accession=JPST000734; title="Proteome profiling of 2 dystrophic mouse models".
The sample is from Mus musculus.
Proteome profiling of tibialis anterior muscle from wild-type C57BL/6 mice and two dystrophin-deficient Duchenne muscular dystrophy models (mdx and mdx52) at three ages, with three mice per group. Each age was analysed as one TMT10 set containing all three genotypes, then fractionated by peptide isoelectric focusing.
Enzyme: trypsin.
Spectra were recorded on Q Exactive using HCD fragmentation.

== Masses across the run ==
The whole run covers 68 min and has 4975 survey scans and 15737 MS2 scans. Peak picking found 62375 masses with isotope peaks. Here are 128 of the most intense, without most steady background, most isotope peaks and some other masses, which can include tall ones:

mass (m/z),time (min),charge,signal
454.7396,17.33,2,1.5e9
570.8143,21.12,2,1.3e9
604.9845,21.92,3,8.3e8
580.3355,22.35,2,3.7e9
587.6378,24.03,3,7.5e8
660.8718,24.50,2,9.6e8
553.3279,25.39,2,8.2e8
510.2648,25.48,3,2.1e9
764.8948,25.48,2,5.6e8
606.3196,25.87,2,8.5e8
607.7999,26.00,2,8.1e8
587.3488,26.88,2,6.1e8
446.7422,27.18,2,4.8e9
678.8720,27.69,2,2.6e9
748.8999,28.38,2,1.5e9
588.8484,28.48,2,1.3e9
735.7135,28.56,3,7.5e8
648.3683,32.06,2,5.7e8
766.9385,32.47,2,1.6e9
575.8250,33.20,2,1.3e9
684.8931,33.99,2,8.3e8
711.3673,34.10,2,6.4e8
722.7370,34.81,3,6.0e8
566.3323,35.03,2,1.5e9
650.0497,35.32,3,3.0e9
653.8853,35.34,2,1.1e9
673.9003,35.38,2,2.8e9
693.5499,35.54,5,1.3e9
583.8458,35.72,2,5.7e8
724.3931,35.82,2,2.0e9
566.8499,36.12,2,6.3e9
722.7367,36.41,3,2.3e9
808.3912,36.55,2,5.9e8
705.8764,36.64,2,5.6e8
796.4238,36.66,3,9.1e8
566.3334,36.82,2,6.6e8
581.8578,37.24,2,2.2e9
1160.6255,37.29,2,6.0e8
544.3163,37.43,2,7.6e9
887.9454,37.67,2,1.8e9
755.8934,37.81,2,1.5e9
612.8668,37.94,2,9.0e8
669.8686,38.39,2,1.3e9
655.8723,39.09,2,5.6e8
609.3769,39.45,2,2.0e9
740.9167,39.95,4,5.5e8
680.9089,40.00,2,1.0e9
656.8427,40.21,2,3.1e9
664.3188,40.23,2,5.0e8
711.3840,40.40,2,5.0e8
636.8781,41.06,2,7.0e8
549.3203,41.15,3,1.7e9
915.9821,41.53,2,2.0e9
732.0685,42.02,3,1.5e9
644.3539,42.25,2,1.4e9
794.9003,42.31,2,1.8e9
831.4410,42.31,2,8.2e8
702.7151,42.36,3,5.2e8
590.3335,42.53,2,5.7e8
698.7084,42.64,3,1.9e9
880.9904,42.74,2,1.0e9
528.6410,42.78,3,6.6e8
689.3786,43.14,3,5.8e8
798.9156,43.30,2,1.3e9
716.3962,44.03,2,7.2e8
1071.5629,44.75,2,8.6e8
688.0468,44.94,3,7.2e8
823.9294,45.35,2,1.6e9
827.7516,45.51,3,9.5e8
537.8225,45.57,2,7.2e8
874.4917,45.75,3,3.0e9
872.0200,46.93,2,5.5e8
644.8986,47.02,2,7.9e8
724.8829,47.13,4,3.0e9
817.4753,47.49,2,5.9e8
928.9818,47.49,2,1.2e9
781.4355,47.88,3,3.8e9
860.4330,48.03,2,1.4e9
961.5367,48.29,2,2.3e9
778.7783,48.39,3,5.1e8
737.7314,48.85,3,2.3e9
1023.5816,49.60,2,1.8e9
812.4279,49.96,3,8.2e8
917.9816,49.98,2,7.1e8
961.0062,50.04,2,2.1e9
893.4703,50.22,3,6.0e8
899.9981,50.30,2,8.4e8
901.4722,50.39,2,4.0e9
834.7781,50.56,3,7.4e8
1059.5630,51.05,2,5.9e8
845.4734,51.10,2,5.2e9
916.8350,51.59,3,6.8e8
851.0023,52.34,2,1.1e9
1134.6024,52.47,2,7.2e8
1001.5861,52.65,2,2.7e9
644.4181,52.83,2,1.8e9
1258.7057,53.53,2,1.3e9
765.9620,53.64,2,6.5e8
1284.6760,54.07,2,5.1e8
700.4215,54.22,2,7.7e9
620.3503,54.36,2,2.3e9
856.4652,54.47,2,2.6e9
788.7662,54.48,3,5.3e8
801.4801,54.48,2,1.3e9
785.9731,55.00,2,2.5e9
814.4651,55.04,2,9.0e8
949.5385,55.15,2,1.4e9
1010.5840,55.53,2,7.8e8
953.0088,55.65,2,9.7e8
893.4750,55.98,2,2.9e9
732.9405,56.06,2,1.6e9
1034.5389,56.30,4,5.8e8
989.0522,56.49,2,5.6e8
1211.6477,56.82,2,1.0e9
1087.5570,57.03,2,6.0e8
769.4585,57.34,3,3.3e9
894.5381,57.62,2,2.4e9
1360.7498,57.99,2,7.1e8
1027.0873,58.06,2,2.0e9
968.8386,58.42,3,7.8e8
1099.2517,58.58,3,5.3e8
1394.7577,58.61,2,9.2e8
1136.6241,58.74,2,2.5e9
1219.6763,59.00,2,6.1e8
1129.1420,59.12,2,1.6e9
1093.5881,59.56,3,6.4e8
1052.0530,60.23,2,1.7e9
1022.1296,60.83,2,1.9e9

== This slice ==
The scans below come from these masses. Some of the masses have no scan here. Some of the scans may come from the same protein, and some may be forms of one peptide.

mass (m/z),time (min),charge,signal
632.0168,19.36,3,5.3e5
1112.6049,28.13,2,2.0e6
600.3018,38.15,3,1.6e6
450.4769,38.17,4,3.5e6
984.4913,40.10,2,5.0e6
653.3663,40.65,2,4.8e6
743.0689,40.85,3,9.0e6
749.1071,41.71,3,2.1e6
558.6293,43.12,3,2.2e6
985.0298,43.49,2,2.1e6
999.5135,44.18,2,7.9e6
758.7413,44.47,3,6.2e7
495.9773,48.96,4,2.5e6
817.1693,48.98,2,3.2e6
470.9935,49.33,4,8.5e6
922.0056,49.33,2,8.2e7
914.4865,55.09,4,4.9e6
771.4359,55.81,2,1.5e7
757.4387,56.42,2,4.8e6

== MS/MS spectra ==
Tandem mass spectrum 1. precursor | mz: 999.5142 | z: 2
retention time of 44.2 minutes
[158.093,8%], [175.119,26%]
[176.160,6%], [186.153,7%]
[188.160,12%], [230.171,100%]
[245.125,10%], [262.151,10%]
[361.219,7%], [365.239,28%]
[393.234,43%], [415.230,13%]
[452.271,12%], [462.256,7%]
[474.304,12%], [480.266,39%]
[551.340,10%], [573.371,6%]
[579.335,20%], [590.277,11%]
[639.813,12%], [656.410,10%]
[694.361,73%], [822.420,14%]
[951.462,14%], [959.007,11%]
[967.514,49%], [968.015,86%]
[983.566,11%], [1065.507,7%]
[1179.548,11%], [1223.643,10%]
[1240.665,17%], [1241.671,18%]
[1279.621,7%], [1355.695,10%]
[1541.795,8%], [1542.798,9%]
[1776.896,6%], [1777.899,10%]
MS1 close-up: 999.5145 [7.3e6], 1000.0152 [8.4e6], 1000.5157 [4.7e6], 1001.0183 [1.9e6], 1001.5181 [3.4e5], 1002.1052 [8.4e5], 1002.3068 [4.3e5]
Assignments: 175.119 y1+, 262.151 y2+, 361.219 y3+, 474.304 y4+, 573.371 y5+, 393.234 b1+, 480.266 b2+, 579.335 b3+, 694.361 b4+, 822.420 b5+, 951.462 b6+, 1065.507 b7+, 1179.548 b8+, 158.093 y1-NH3+, 245.125 y2-NH3+, 656.410 y6-CH4SO+, 983.566 y9-CH4SO+, 1240.665 y11-CH4SO+, 1355.695 y12-CH4SO+, 1541.795 y14-CH4SO+, 462.256 b2-H2O+, 365.239 a1+, 452.271 a2+, 551.340 a3+, 967.514 p-CH4SO++, 230.171 tag ion, 968.015 p-CH4SO++ 13C, 1241.671 y11-CH4SO+ 13C, 1542.798 y14-CH4SO+ 13C
Putative peptide: (+229.16)-YSVDQENNVM(+15.99)VLVSR
Reliability: 0.99

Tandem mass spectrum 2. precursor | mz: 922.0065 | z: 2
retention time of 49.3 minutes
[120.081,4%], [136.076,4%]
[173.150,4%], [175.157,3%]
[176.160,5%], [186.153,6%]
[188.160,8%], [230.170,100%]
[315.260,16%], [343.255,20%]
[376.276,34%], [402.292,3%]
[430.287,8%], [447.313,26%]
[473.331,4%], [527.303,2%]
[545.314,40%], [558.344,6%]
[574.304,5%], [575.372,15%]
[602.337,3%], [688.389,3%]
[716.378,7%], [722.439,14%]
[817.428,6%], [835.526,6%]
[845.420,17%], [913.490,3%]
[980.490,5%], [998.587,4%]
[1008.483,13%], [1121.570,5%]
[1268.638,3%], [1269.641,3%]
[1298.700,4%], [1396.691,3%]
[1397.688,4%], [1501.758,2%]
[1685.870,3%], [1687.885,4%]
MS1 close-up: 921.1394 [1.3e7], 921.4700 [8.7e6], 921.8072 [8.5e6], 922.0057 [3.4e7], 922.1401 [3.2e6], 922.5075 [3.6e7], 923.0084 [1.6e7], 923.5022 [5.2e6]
Assignments: 376.276 y1+, 447.313 y2+, 575.372 y3+, 722.439 y4+, 835.526 y5+, 998.587 y6+, 1298.700 y9+, 343.255 b1+, 430.287 b2+, 545.314 b3+, 602.337 b4+, 716.378 b5+, 845.420 b6+, 1008.483 b7+, 1121.570 b8+, 1268.638 b9+, 1396.691 b10+, 558.344 y3-NH3+, 527.303 b3-H2O+, 315.260 a1+, 402.292 a2+, 817.428 a6+, 980.490 a7+, 913.490 p-NH3++, 120.081 Imm-F, 136.076 Imm-Y, 230.170 tag ion, 1269.641 b9+ 13C, 1397.688 b10+ 13C
Putative peptide: (+229.16)-LSDGNEYLFQAK(+229.16)
Reliability: 0.99

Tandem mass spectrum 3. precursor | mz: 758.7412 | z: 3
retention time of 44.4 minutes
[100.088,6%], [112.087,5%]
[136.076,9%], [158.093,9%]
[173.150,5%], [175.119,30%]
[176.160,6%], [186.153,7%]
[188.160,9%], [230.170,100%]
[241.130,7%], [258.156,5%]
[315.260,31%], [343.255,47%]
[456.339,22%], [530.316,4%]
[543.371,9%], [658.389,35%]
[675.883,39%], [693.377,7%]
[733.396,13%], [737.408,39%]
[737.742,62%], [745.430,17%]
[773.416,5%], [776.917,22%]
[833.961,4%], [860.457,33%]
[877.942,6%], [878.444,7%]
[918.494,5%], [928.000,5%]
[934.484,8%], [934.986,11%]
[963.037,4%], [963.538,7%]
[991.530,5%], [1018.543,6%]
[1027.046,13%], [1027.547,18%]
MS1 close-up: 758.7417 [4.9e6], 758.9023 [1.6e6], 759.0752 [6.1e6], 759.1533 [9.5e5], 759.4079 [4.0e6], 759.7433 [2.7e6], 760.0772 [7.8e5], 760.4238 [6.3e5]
Assignments: 175.119 y1+, 343.255 b1+, 456.339 b2+, 543.371 b3+, 745.430 b5+, 860.457 b6+, 776.917 b10++, 158.093 y1-NH3+, 258.156 y2-CH4SO+, 658.389 y6-CH4SO+, 773.416 y7-CH4SO+, 918.494 b13-H2O++, 315.260 a1+, 737.408 p-CH4SO+++, 530.316 int(GK(+229.16)D), 693.377 int(DYGK(+229.16)), 112.087 Imm-R-NH3, 136.076 Imm-Y, 230.170 tag ion, 737.742 p-CH4SO+++ 13C
Putative peptide: (+229.16)-ILSSDDYGK(+229.16)DLTSVM(+15.99)R
Reliability: 0.90

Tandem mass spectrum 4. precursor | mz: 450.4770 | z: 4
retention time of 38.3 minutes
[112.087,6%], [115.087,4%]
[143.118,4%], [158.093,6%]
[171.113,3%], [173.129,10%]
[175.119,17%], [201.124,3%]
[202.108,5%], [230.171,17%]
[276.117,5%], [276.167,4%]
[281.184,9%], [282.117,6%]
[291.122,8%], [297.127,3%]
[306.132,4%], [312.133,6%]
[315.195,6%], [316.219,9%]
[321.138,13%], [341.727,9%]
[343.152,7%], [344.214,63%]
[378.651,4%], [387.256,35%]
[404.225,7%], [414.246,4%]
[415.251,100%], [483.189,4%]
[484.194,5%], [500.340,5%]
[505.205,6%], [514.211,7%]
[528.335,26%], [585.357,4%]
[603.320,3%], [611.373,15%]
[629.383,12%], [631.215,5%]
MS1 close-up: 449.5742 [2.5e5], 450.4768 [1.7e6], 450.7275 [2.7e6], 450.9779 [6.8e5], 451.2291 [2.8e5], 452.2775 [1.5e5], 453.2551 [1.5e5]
Assignments: 175.119 y1+, 276.167 y2+, 404.225 y3+, 344.214 b1+, 415.251 b2+, 528.335 b3+, 629.383 b4+, 158.093 y1-NH3+, 611.373 b4-H2O+, 316.219 a1+, 387.256 a2+, 500.340 a3+, 143.118 int(VA-CO), 171.113 int(VA), 173.129 int(TV-CO), 201.124 int(TV), 112.087 Imm-R-NH3, 230.171 tag ion
Putative peptide: (+229.16)-NALTVAAEDSGVQTR and a calcium ion in place of two protons (+37.947 Da), position not fixed by the fragments
Reliability: 0.90

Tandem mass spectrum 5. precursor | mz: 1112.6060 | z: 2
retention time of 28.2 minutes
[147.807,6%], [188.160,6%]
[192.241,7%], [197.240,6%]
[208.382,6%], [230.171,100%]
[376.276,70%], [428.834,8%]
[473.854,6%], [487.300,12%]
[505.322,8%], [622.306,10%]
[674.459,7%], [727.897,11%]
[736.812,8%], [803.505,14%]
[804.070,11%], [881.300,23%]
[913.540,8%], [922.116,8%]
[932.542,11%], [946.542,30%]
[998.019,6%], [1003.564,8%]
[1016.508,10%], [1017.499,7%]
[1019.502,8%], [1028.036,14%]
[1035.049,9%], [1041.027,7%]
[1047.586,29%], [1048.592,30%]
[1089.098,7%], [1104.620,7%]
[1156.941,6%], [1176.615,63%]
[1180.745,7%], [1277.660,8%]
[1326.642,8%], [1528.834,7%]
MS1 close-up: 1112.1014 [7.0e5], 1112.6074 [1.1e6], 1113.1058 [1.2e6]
Assignments: 376.276 y1+, 505.322 y2+, 946.542 y7+, 1047.586 y8+, 674.459 b2+, 803.505 b3+, 932.542 b4+, 1176.615 b6+, 1277.660 b7+, 487.300 y2-H2O+, 230.171 tag ion, 1048.592 y8+ 13C
Putative peptide: (+229.16)-SK(+229.16)EEEDTPGSSLEK(+229.16) isolated at M+1
Reliability: 0.99

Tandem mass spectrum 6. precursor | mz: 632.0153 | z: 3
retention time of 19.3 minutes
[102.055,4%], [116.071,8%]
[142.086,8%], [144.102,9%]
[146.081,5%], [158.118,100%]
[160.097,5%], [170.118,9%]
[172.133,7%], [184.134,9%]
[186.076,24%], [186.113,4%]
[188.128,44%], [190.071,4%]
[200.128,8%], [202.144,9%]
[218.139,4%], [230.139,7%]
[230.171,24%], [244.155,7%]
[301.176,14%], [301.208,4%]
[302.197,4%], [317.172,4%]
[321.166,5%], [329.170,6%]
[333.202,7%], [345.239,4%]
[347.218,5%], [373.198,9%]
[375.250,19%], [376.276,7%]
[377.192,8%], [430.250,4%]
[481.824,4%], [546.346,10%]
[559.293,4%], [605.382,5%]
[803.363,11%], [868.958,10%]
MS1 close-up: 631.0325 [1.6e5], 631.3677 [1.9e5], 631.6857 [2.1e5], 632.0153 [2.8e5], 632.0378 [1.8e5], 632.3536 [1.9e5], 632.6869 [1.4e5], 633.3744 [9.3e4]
Assignments: 376.276 y1+, 605.382 y4+, 481.824 y5++, 546.346 y6++, 301.208 b1+, 430.250 b2+, 559.293 b3+, 803.363 b5+, 102.055 Imm-E, 230.171 tag ion
Putative peptide: (+229.16)-AEEEDEK(+229.16)GTAK(+229.16)
Reliability: 0.90

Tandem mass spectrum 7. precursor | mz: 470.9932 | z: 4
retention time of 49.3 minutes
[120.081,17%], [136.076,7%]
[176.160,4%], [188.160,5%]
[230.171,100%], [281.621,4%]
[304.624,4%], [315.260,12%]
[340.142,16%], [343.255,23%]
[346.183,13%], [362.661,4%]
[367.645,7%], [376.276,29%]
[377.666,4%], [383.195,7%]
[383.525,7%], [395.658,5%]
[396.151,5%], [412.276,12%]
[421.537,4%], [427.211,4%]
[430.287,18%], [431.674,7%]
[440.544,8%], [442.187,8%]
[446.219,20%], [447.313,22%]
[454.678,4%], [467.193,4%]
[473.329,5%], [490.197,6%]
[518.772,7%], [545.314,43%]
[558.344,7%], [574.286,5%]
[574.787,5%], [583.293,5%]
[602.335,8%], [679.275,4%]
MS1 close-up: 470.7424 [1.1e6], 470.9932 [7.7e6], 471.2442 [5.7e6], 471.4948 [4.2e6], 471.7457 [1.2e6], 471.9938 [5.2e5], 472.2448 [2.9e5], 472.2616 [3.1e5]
Relative to scan 2, the neutral mass is about 37.95 Da heavier. Shared peaks include scan 2's b1+, b2+, b3+, b4+, y1+ and y2+.
Assignments: 376.276 y1+, 447.313 y2+, 583.293 y7++, 343.255 b1+, 430.287 b2+, 545.314 b3+, 602.335 b4+, 558.344 y3-NH3+, 574.286 y7-H2O++, 412.276 b2-H2O+, 315.260 a1+, 120.081 Imm-F, 136.076 Imm-Y, 230.171 tag ion, 574.787 y7-H2O++ 13C
Putative peptide: (+229.16)-LSDGNEYLFQAK(+229.16) with a calcium ion in place of two protons (+37.947 Da) (unlocalised)
Reliability: 0.90

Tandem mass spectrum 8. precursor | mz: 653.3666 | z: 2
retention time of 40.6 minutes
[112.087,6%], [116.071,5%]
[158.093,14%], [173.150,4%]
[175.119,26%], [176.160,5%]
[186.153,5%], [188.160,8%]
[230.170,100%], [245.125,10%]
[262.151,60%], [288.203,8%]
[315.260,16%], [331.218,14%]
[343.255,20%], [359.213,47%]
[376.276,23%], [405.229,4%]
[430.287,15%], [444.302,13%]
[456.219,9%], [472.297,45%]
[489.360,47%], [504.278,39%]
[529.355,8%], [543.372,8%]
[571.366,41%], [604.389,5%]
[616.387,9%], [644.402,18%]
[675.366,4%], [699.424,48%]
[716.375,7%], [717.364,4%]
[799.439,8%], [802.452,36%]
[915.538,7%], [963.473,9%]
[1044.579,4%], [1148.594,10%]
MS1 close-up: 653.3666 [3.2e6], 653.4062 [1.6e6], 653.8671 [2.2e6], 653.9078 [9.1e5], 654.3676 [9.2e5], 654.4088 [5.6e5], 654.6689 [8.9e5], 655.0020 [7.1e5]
Assignments: 175.119 y1+, 262.151 y2+, 504.278 y4+, 963.473 y9+, 343.255 b1+, 430.287 b2+, 529.355 b3+, 616.387 b4+, 802.452 b6+, 915.538 b7+, 1044.579 b8+, 158.093 y1-NH3+, 245.125 y2-NH3+, 315.260 a1+, 112.087 Imm-R-NH3, 230.170 tag ion
Putative peptide: (+229.16)-LSVSADLESR
Reliability: 0.99

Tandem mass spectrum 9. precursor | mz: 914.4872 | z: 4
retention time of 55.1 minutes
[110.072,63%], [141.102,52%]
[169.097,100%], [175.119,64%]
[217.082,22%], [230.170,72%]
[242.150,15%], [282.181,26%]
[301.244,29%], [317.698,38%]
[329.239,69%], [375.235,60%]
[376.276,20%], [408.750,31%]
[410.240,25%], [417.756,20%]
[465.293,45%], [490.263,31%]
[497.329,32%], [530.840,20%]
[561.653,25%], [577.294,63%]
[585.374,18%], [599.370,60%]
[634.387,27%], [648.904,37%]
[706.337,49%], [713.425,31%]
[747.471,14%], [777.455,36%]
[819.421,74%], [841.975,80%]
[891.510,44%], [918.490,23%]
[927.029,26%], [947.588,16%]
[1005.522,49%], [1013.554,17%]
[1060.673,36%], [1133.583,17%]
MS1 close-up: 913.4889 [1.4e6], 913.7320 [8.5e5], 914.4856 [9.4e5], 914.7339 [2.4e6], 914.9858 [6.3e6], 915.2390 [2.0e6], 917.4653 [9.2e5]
Assignments: 175.119 y1+, 375.235 y3+, 490.263 y4+, 577.294 y5+, 706.337 y6+, 819.421 y7+, 918.490 y8+, 1005.522 y9+, 1133.583 y10+, 329.239 b1+, 497.329 b3+, 634.387 b4+, 317.698 b4++, 747.471 b5+, 417.756 b6++, 947.588 b7+, 1060.673 b8+, 530.840 b8++, 599.370 b9++, 648.904 b10++, 713.425 b11++, 777.455 b12++, 841.975 b13++, 561.653 b13+++, 891.510 b14++, 927.029 b15++, 408.750 b6-H2O++, 465.293 b7-H2O++, 301.244 a1+, 141.102 int(PA-CO), 169.097 int(PA), 217.082 int(DT), 242.150 int(LQ), 282.181 int(PAL), 410.240 int(PALQ), 110.072 Imm-H, 230.170 tag ion
Putative peptide: (+229.16)-VPAHISLLHVEQEVAGDDTPALQSVLESDTVR
Reliability: 0.99

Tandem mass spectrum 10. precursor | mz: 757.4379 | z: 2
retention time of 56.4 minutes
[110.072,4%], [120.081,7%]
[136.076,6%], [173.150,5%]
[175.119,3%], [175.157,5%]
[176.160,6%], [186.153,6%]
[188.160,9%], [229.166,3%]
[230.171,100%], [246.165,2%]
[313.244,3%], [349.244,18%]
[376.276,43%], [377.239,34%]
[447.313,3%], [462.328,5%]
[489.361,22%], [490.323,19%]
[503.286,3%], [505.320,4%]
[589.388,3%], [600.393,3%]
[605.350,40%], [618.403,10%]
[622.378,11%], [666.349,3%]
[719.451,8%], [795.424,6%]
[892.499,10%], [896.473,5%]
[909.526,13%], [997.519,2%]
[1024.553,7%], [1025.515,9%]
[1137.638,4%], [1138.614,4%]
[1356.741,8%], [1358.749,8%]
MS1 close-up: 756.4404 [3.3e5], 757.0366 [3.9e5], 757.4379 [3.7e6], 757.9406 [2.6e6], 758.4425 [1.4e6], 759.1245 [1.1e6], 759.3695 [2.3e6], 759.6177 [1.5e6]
Assignments: 376.276 y1+, 489.361 y2+, 618.403 y3+, 719.451 y4+, 909.526 y5+, 1024.553 y6+, 1137.638 y7+, 377.239 b1+, 490.323 b2+, 605.350 b3+, 795.424 b4+, 896.473 b5+, 1025.515 b6+, 600.393 y3-H2O+, 892.499 y5-NH3+, 349.244 a1+, 462.328 a2+, 997.519 a6+, 120.081 Imm-F, 230.171 tag ion
Putative peptide: (+229.16)-FLDW(+3.99)TELK(+229.16)
Reliability: 0.90

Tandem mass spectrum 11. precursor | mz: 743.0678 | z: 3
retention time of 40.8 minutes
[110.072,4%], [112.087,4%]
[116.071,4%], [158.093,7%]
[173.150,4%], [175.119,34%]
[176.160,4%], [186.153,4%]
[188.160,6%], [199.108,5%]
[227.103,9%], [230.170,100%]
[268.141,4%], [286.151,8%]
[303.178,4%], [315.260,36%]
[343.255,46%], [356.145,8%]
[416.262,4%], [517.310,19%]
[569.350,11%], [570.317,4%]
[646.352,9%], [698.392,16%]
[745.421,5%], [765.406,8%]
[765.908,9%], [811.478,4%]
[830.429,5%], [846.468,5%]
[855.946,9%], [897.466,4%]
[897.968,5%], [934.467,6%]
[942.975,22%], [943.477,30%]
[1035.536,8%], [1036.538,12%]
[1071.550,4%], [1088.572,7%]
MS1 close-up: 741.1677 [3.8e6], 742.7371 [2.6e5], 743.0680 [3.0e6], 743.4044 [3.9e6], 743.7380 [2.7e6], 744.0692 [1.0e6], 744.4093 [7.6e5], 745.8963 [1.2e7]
Assignments: 175.119 y1+, 303.178 y2+, 416.262 y3+, 517.310 y4+, 646.352 y5+, 745.421 y6+, 846.468 y7+, 1088.572 y9+, 765.406 y13++, 942.975 y16++, 343.255 b1+, 569.350 b3+, 698.392 b4+, 811.478 b5+, 570.317 b8++, 855.946 b13++, 158.093 y1-NH3+, 286.151 y2-NH3+, 943.477 y8-NH3+, 1071.550 y9-NH3+, 934.467 y16-NH3++, 897.466 b14-H2O++, 315.260 a1+, 199.108 int(PE-CO), 227.103 int(PE), 356.145 int(PEE), 112.087 Imm-R-NH3, 230.170 tag ion, 765.908 y13++ 13C, 897.968 b14-H2O++ 13C
Putative peptide: (+229.16)-LPEELGRDQNTVETLQR
Reliability: 0.99

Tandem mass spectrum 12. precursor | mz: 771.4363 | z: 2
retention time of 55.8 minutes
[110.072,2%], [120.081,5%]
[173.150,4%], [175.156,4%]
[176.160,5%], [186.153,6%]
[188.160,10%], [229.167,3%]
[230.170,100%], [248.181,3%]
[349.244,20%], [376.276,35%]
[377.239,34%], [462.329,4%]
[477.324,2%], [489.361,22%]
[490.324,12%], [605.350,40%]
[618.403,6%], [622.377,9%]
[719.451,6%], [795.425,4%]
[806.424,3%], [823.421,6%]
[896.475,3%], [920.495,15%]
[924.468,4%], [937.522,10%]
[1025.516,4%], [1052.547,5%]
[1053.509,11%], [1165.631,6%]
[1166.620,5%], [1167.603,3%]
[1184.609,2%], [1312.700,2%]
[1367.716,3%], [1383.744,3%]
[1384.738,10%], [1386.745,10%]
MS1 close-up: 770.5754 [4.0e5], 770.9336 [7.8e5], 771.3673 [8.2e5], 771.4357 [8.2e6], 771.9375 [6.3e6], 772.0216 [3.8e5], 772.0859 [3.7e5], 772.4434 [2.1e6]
Compared with scan 10, this peptide measures about 28.00 Da heavier. Recurring here: that scan's b1+, b2+, b3+, y1+, y2+, y3+ and y4+. Moved by the same mass: that scan's b4+ to 823.421, b5+ to 924.468, b6+ to 1053.509, y5+ to 937.522, y6+ to 1052.547.
Assignments: 376.276 y1+, 489.361 y2+, 618.403 y3+, 719.451 y4+, 937.522 y5+, 1052.547 y6+, 1165.631 y7+, 377.239 b1+, 490.324 b2+, 605.350 b3+, 823.421 b4+, 924.468 b5+, 1053.509 b6+, 920.495 y5-NH3+, 349.244 a1+, 462.329 a2+, 795.425 a4+, 896.475 a5+, 1025.516 a6+, 120.081 Imm-F, 230.170 tag ion
Putative peptide: (+229.16)-FLDW(+31.99)TELK(+229.16)
Reliability: 0.90

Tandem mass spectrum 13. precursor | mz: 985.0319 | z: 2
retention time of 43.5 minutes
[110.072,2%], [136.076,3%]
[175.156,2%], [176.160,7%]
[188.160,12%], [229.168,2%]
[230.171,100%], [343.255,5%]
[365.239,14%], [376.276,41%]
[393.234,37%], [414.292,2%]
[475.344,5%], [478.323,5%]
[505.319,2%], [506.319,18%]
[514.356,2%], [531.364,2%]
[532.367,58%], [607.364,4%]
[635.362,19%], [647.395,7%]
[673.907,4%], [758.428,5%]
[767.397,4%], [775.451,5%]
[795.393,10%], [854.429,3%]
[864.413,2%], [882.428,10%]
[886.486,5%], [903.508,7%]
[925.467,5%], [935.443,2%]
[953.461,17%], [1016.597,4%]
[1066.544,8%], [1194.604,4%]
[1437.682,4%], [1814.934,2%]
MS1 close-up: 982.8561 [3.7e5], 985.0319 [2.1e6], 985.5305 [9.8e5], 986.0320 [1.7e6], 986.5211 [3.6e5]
Assignments: 376.276 y1+, 475.344 y2+, 532.367 y3+, 647.395 y4+, 775.451 y5+, 903.508 y6+, 1016.597 y7+, 393.234 b1+, 506.319 b2+, 635.362 b3+, 795.393 b4+, 882.428 b5+, 953.461 b6+, 1066.544 b7+, 1194.604 b8+, 1437.682 b10+, 514.356 y3-H2O+, 758.428 y5-NH3+, 886.486 y6-NH3+, 864.413 b5-H2O+, 935.443 b6-H2O+, 365.239 a1+, 478.323 a2+, 607.364 a3+, 767.397 a4+, 854.429 a5+, 925.467 a6+, 136.076 Imm-Y, 230.171 tag ion
Putative peptide: (+229.16)-YLEC(+57.02)SALQQDGVK(+229.16)
Reliability: 0.99

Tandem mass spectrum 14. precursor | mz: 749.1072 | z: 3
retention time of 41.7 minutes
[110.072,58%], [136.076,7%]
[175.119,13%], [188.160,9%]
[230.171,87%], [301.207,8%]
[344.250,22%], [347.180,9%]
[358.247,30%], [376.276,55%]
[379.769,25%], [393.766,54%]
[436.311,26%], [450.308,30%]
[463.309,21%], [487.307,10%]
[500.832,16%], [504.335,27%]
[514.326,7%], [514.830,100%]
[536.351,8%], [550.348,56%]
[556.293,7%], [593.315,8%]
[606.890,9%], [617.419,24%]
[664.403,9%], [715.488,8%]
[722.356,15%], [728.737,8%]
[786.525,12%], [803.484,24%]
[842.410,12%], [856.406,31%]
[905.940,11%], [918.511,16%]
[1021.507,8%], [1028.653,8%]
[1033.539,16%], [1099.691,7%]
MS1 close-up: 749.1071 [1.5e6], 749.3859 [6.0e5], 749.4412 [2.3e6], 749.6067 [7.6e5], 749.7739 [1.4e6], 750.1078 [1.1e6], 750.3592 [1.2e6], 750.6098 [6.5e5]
Assignments: 376.276 y1+, 504.335 y2+, 617.419 y3+, 803.484 y5+, 918.511 y6+, 1033.539 y7+, 715.488 b3+, 358.247 b3++, 786.525 b4+, 393.766 b4++, 450.308 b5++, 1028.653 b6+, 514.830 b6++, 1099.691 b7+, 550.348 b7++, 606.890 b8++, 664.403 b9++, 487.307 y2-NH3+, 230.171 tag ion
Putative peptide: (+229.16)-K(+229.16)GAAIEALN(+0.98)DGELQK(+229.16)
Reliability: 0.99

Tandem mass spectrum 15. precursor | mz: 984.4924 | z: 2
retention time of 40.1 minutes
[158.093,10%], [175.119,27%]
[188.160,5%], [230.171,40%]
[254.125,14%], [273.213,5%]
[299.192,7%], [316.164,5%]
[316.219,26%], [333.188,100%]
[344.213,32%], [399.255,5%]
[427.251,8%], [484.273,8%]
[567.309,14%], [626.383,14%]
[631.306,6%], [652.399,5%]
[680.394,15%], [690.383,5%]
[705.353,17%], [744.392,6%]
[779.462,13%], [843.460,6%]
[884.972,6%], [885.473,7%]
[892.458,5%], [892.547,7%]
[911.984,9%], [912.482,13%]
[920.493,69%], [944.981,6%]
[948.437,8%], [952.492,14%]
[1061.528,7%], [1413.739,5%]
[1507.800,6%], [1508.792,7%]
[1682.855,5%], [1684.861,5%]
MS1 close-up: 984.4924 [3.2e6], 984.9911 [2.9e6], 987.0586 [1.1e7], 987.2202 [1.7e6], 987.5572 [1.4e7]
Assignments: 175.119 y1+, 333.188 y3+, 705.353 y7+, 948.437 y9+, 1061.528 y10+, 344.213 b1+, 158.093 y1-NH3+, 316.164 y3-NH3+, 631.306 y6-NH3+, 1413.739 y14-CH4SO+, 427.251 b2-CH4SO+, 484.273 b3-CH4SO+, 744.392 b5-CH4SO+, 843.460 b6-CH4SO+, 316.219 a1+, 952.492 p-CH4SO++, 230.171 tag ion
Putative peptide: (+229.16)-NM(+15.99)GM(+15.99)IVINEGSLDGTR
Reliability: 0.90

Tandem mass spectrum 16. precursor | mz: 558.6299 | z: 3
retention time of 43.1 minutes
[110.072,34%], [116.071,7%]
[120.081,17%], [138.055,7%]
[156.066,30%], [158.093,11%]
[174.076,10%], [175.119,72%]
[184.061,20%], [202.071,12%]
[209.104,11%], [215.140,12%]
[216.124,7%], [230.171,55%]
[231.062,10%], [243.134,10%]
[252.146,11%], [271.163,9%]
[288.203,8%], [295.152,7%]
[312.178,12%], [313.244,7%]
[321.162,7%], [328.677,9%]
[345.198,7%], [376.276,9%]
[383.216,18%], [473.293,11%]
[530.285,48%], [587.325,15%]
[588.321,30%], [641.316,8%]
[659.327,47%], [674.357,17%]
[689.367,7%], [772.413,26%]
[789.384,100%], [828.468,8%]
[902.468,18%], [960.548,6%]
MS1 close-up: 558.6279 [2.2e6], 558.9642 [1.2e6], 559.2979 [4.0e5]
Assignments: 175.119 y1+, 312.178 y2+, 383.216 y3+, 530.285 y4+, 659.327 y5+, 772.413 y6+, 674.357 b3+, 789.384 b4+, 902.468 b5+, 158.093 y1-NH3+, 295.152 y2-NH3+, 641.316 y5-H2O+, 321.162 y5-H2O++, 271.163 b2-H2O++, 328.677 b3-H2O++, 209.104 int(AH), 215.140 int(IE-CO), 231.062 int(DD), 243.134 int(IE), 110.072 Imm-H, 120.081 Imm-F, 230.171 tag ion
Putative peptide: (+229.16)-TK(+100.02)DDIIEFAHR
Reliability: 0.90

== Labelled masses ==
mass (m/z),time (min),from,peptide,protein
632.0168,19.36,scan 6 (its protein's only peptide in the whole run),(+229.16)-AEEEDEK(+229.16)GTAK(+229.16),Adcy4 (rests on one peptide)
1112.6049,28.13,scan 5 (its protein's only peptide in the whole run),(+229.16)-SK(+229.16)EEEDTPGSSLEK(+229.16) isolated at M+1,Svil (rests on one peptide)
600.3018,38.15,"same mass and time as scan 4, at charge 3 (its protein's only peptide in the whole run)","(+229.16)-NALTVAAEDSGVQTR, carrying a calcium ion in place of two protons (+37.947 Da) at an undetermined site",Svil (rests on one peptide)
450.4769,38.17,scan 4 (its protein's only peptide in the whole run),"(+229.16)-NALTVAAEDSGVQTR and a calcium ion in place of two protons (+37.947 Da), position not fixed by the fragments",Svil (rests on one peptide)
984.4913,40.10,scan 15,(+229.16)-NM(+15.99)GM(+15.99)IVINEGSLDGTR,Atp8a1
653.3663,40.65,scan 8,(+229.16)-LSVSADLESR,Abcf3
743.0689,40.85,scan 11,(+229.16)-LPEELGRDQNTVETLQR,Sptbn1
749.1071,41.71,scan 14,(+229.16)-K(+229.16)GAAIEALN(+0.98)DGELQK(+229.16),St13
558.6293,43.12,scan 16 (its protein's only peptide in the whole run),(+229.16)-TK(+100.02)DDIIEFAHR,Tmx3 (rests on one peptide)
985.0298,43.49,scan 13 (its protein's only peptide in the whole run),(+229.16)-YLEC(+57.02)SALQQDGVK(+229.16),Rhog (rests on one peptide)
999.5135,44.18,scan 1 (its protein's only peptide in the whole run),(+229.16)-YSVDQENNVM(+15.99)VLVSR,Stard7 (rests on one peptide)
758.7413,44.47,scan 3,(+229.16)-ILSSDDYGK(+229.16)DLTSVM(+15.99)R,Sptbn1
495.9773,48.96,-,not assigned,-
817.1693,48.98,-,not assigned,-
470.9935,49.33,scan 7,"(+229.16)-LSDGNEYLFQAK(+229.16) and a calcium ion in place of two protons (+37.947 Da), position not fixed by the fragments",Sptbn1
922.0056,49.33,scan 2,(+229.16)-LSDGNEYLFQAK(+229.16),Sptbn1
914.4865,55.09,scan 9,(+229.16)-VPAHISLLHVEQEVAGDDTPALQSVLESDTVR,Abcf3
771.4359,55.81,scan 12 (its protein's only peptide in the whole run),(+229.16)-FLDW(+31.99)TELK(+229.16),Svil (rests on one peptide)
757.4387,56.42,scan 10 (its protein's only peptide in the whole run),(+229.16)-FLDW(+3.99)TELK(+229.16),Svil (rests on one peptide)

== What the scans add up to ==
- Scans 2, 3, 7 and 11: 3 peptides of Spectrin beta chain, non-erythrocytic 1 (Sptbn1, Q62261). These scans cover residues 660-675, 1828-1844 and 2278-2289 of its 2363 residues.
- Scans 4, 5, 10 and 12: 3 peptides of Supervillin (Svil, Q8K4L3). These scans cover residues 56-69, 911-925 and 1635-1642 of its 2170 residues.
- Scans 8 and 9: 2 peptides of ATP-binding cassette sub-family F member 3 (Abcf3, Q8K268). These scans cover residues 230-261 and 511-520 of its 709 residues.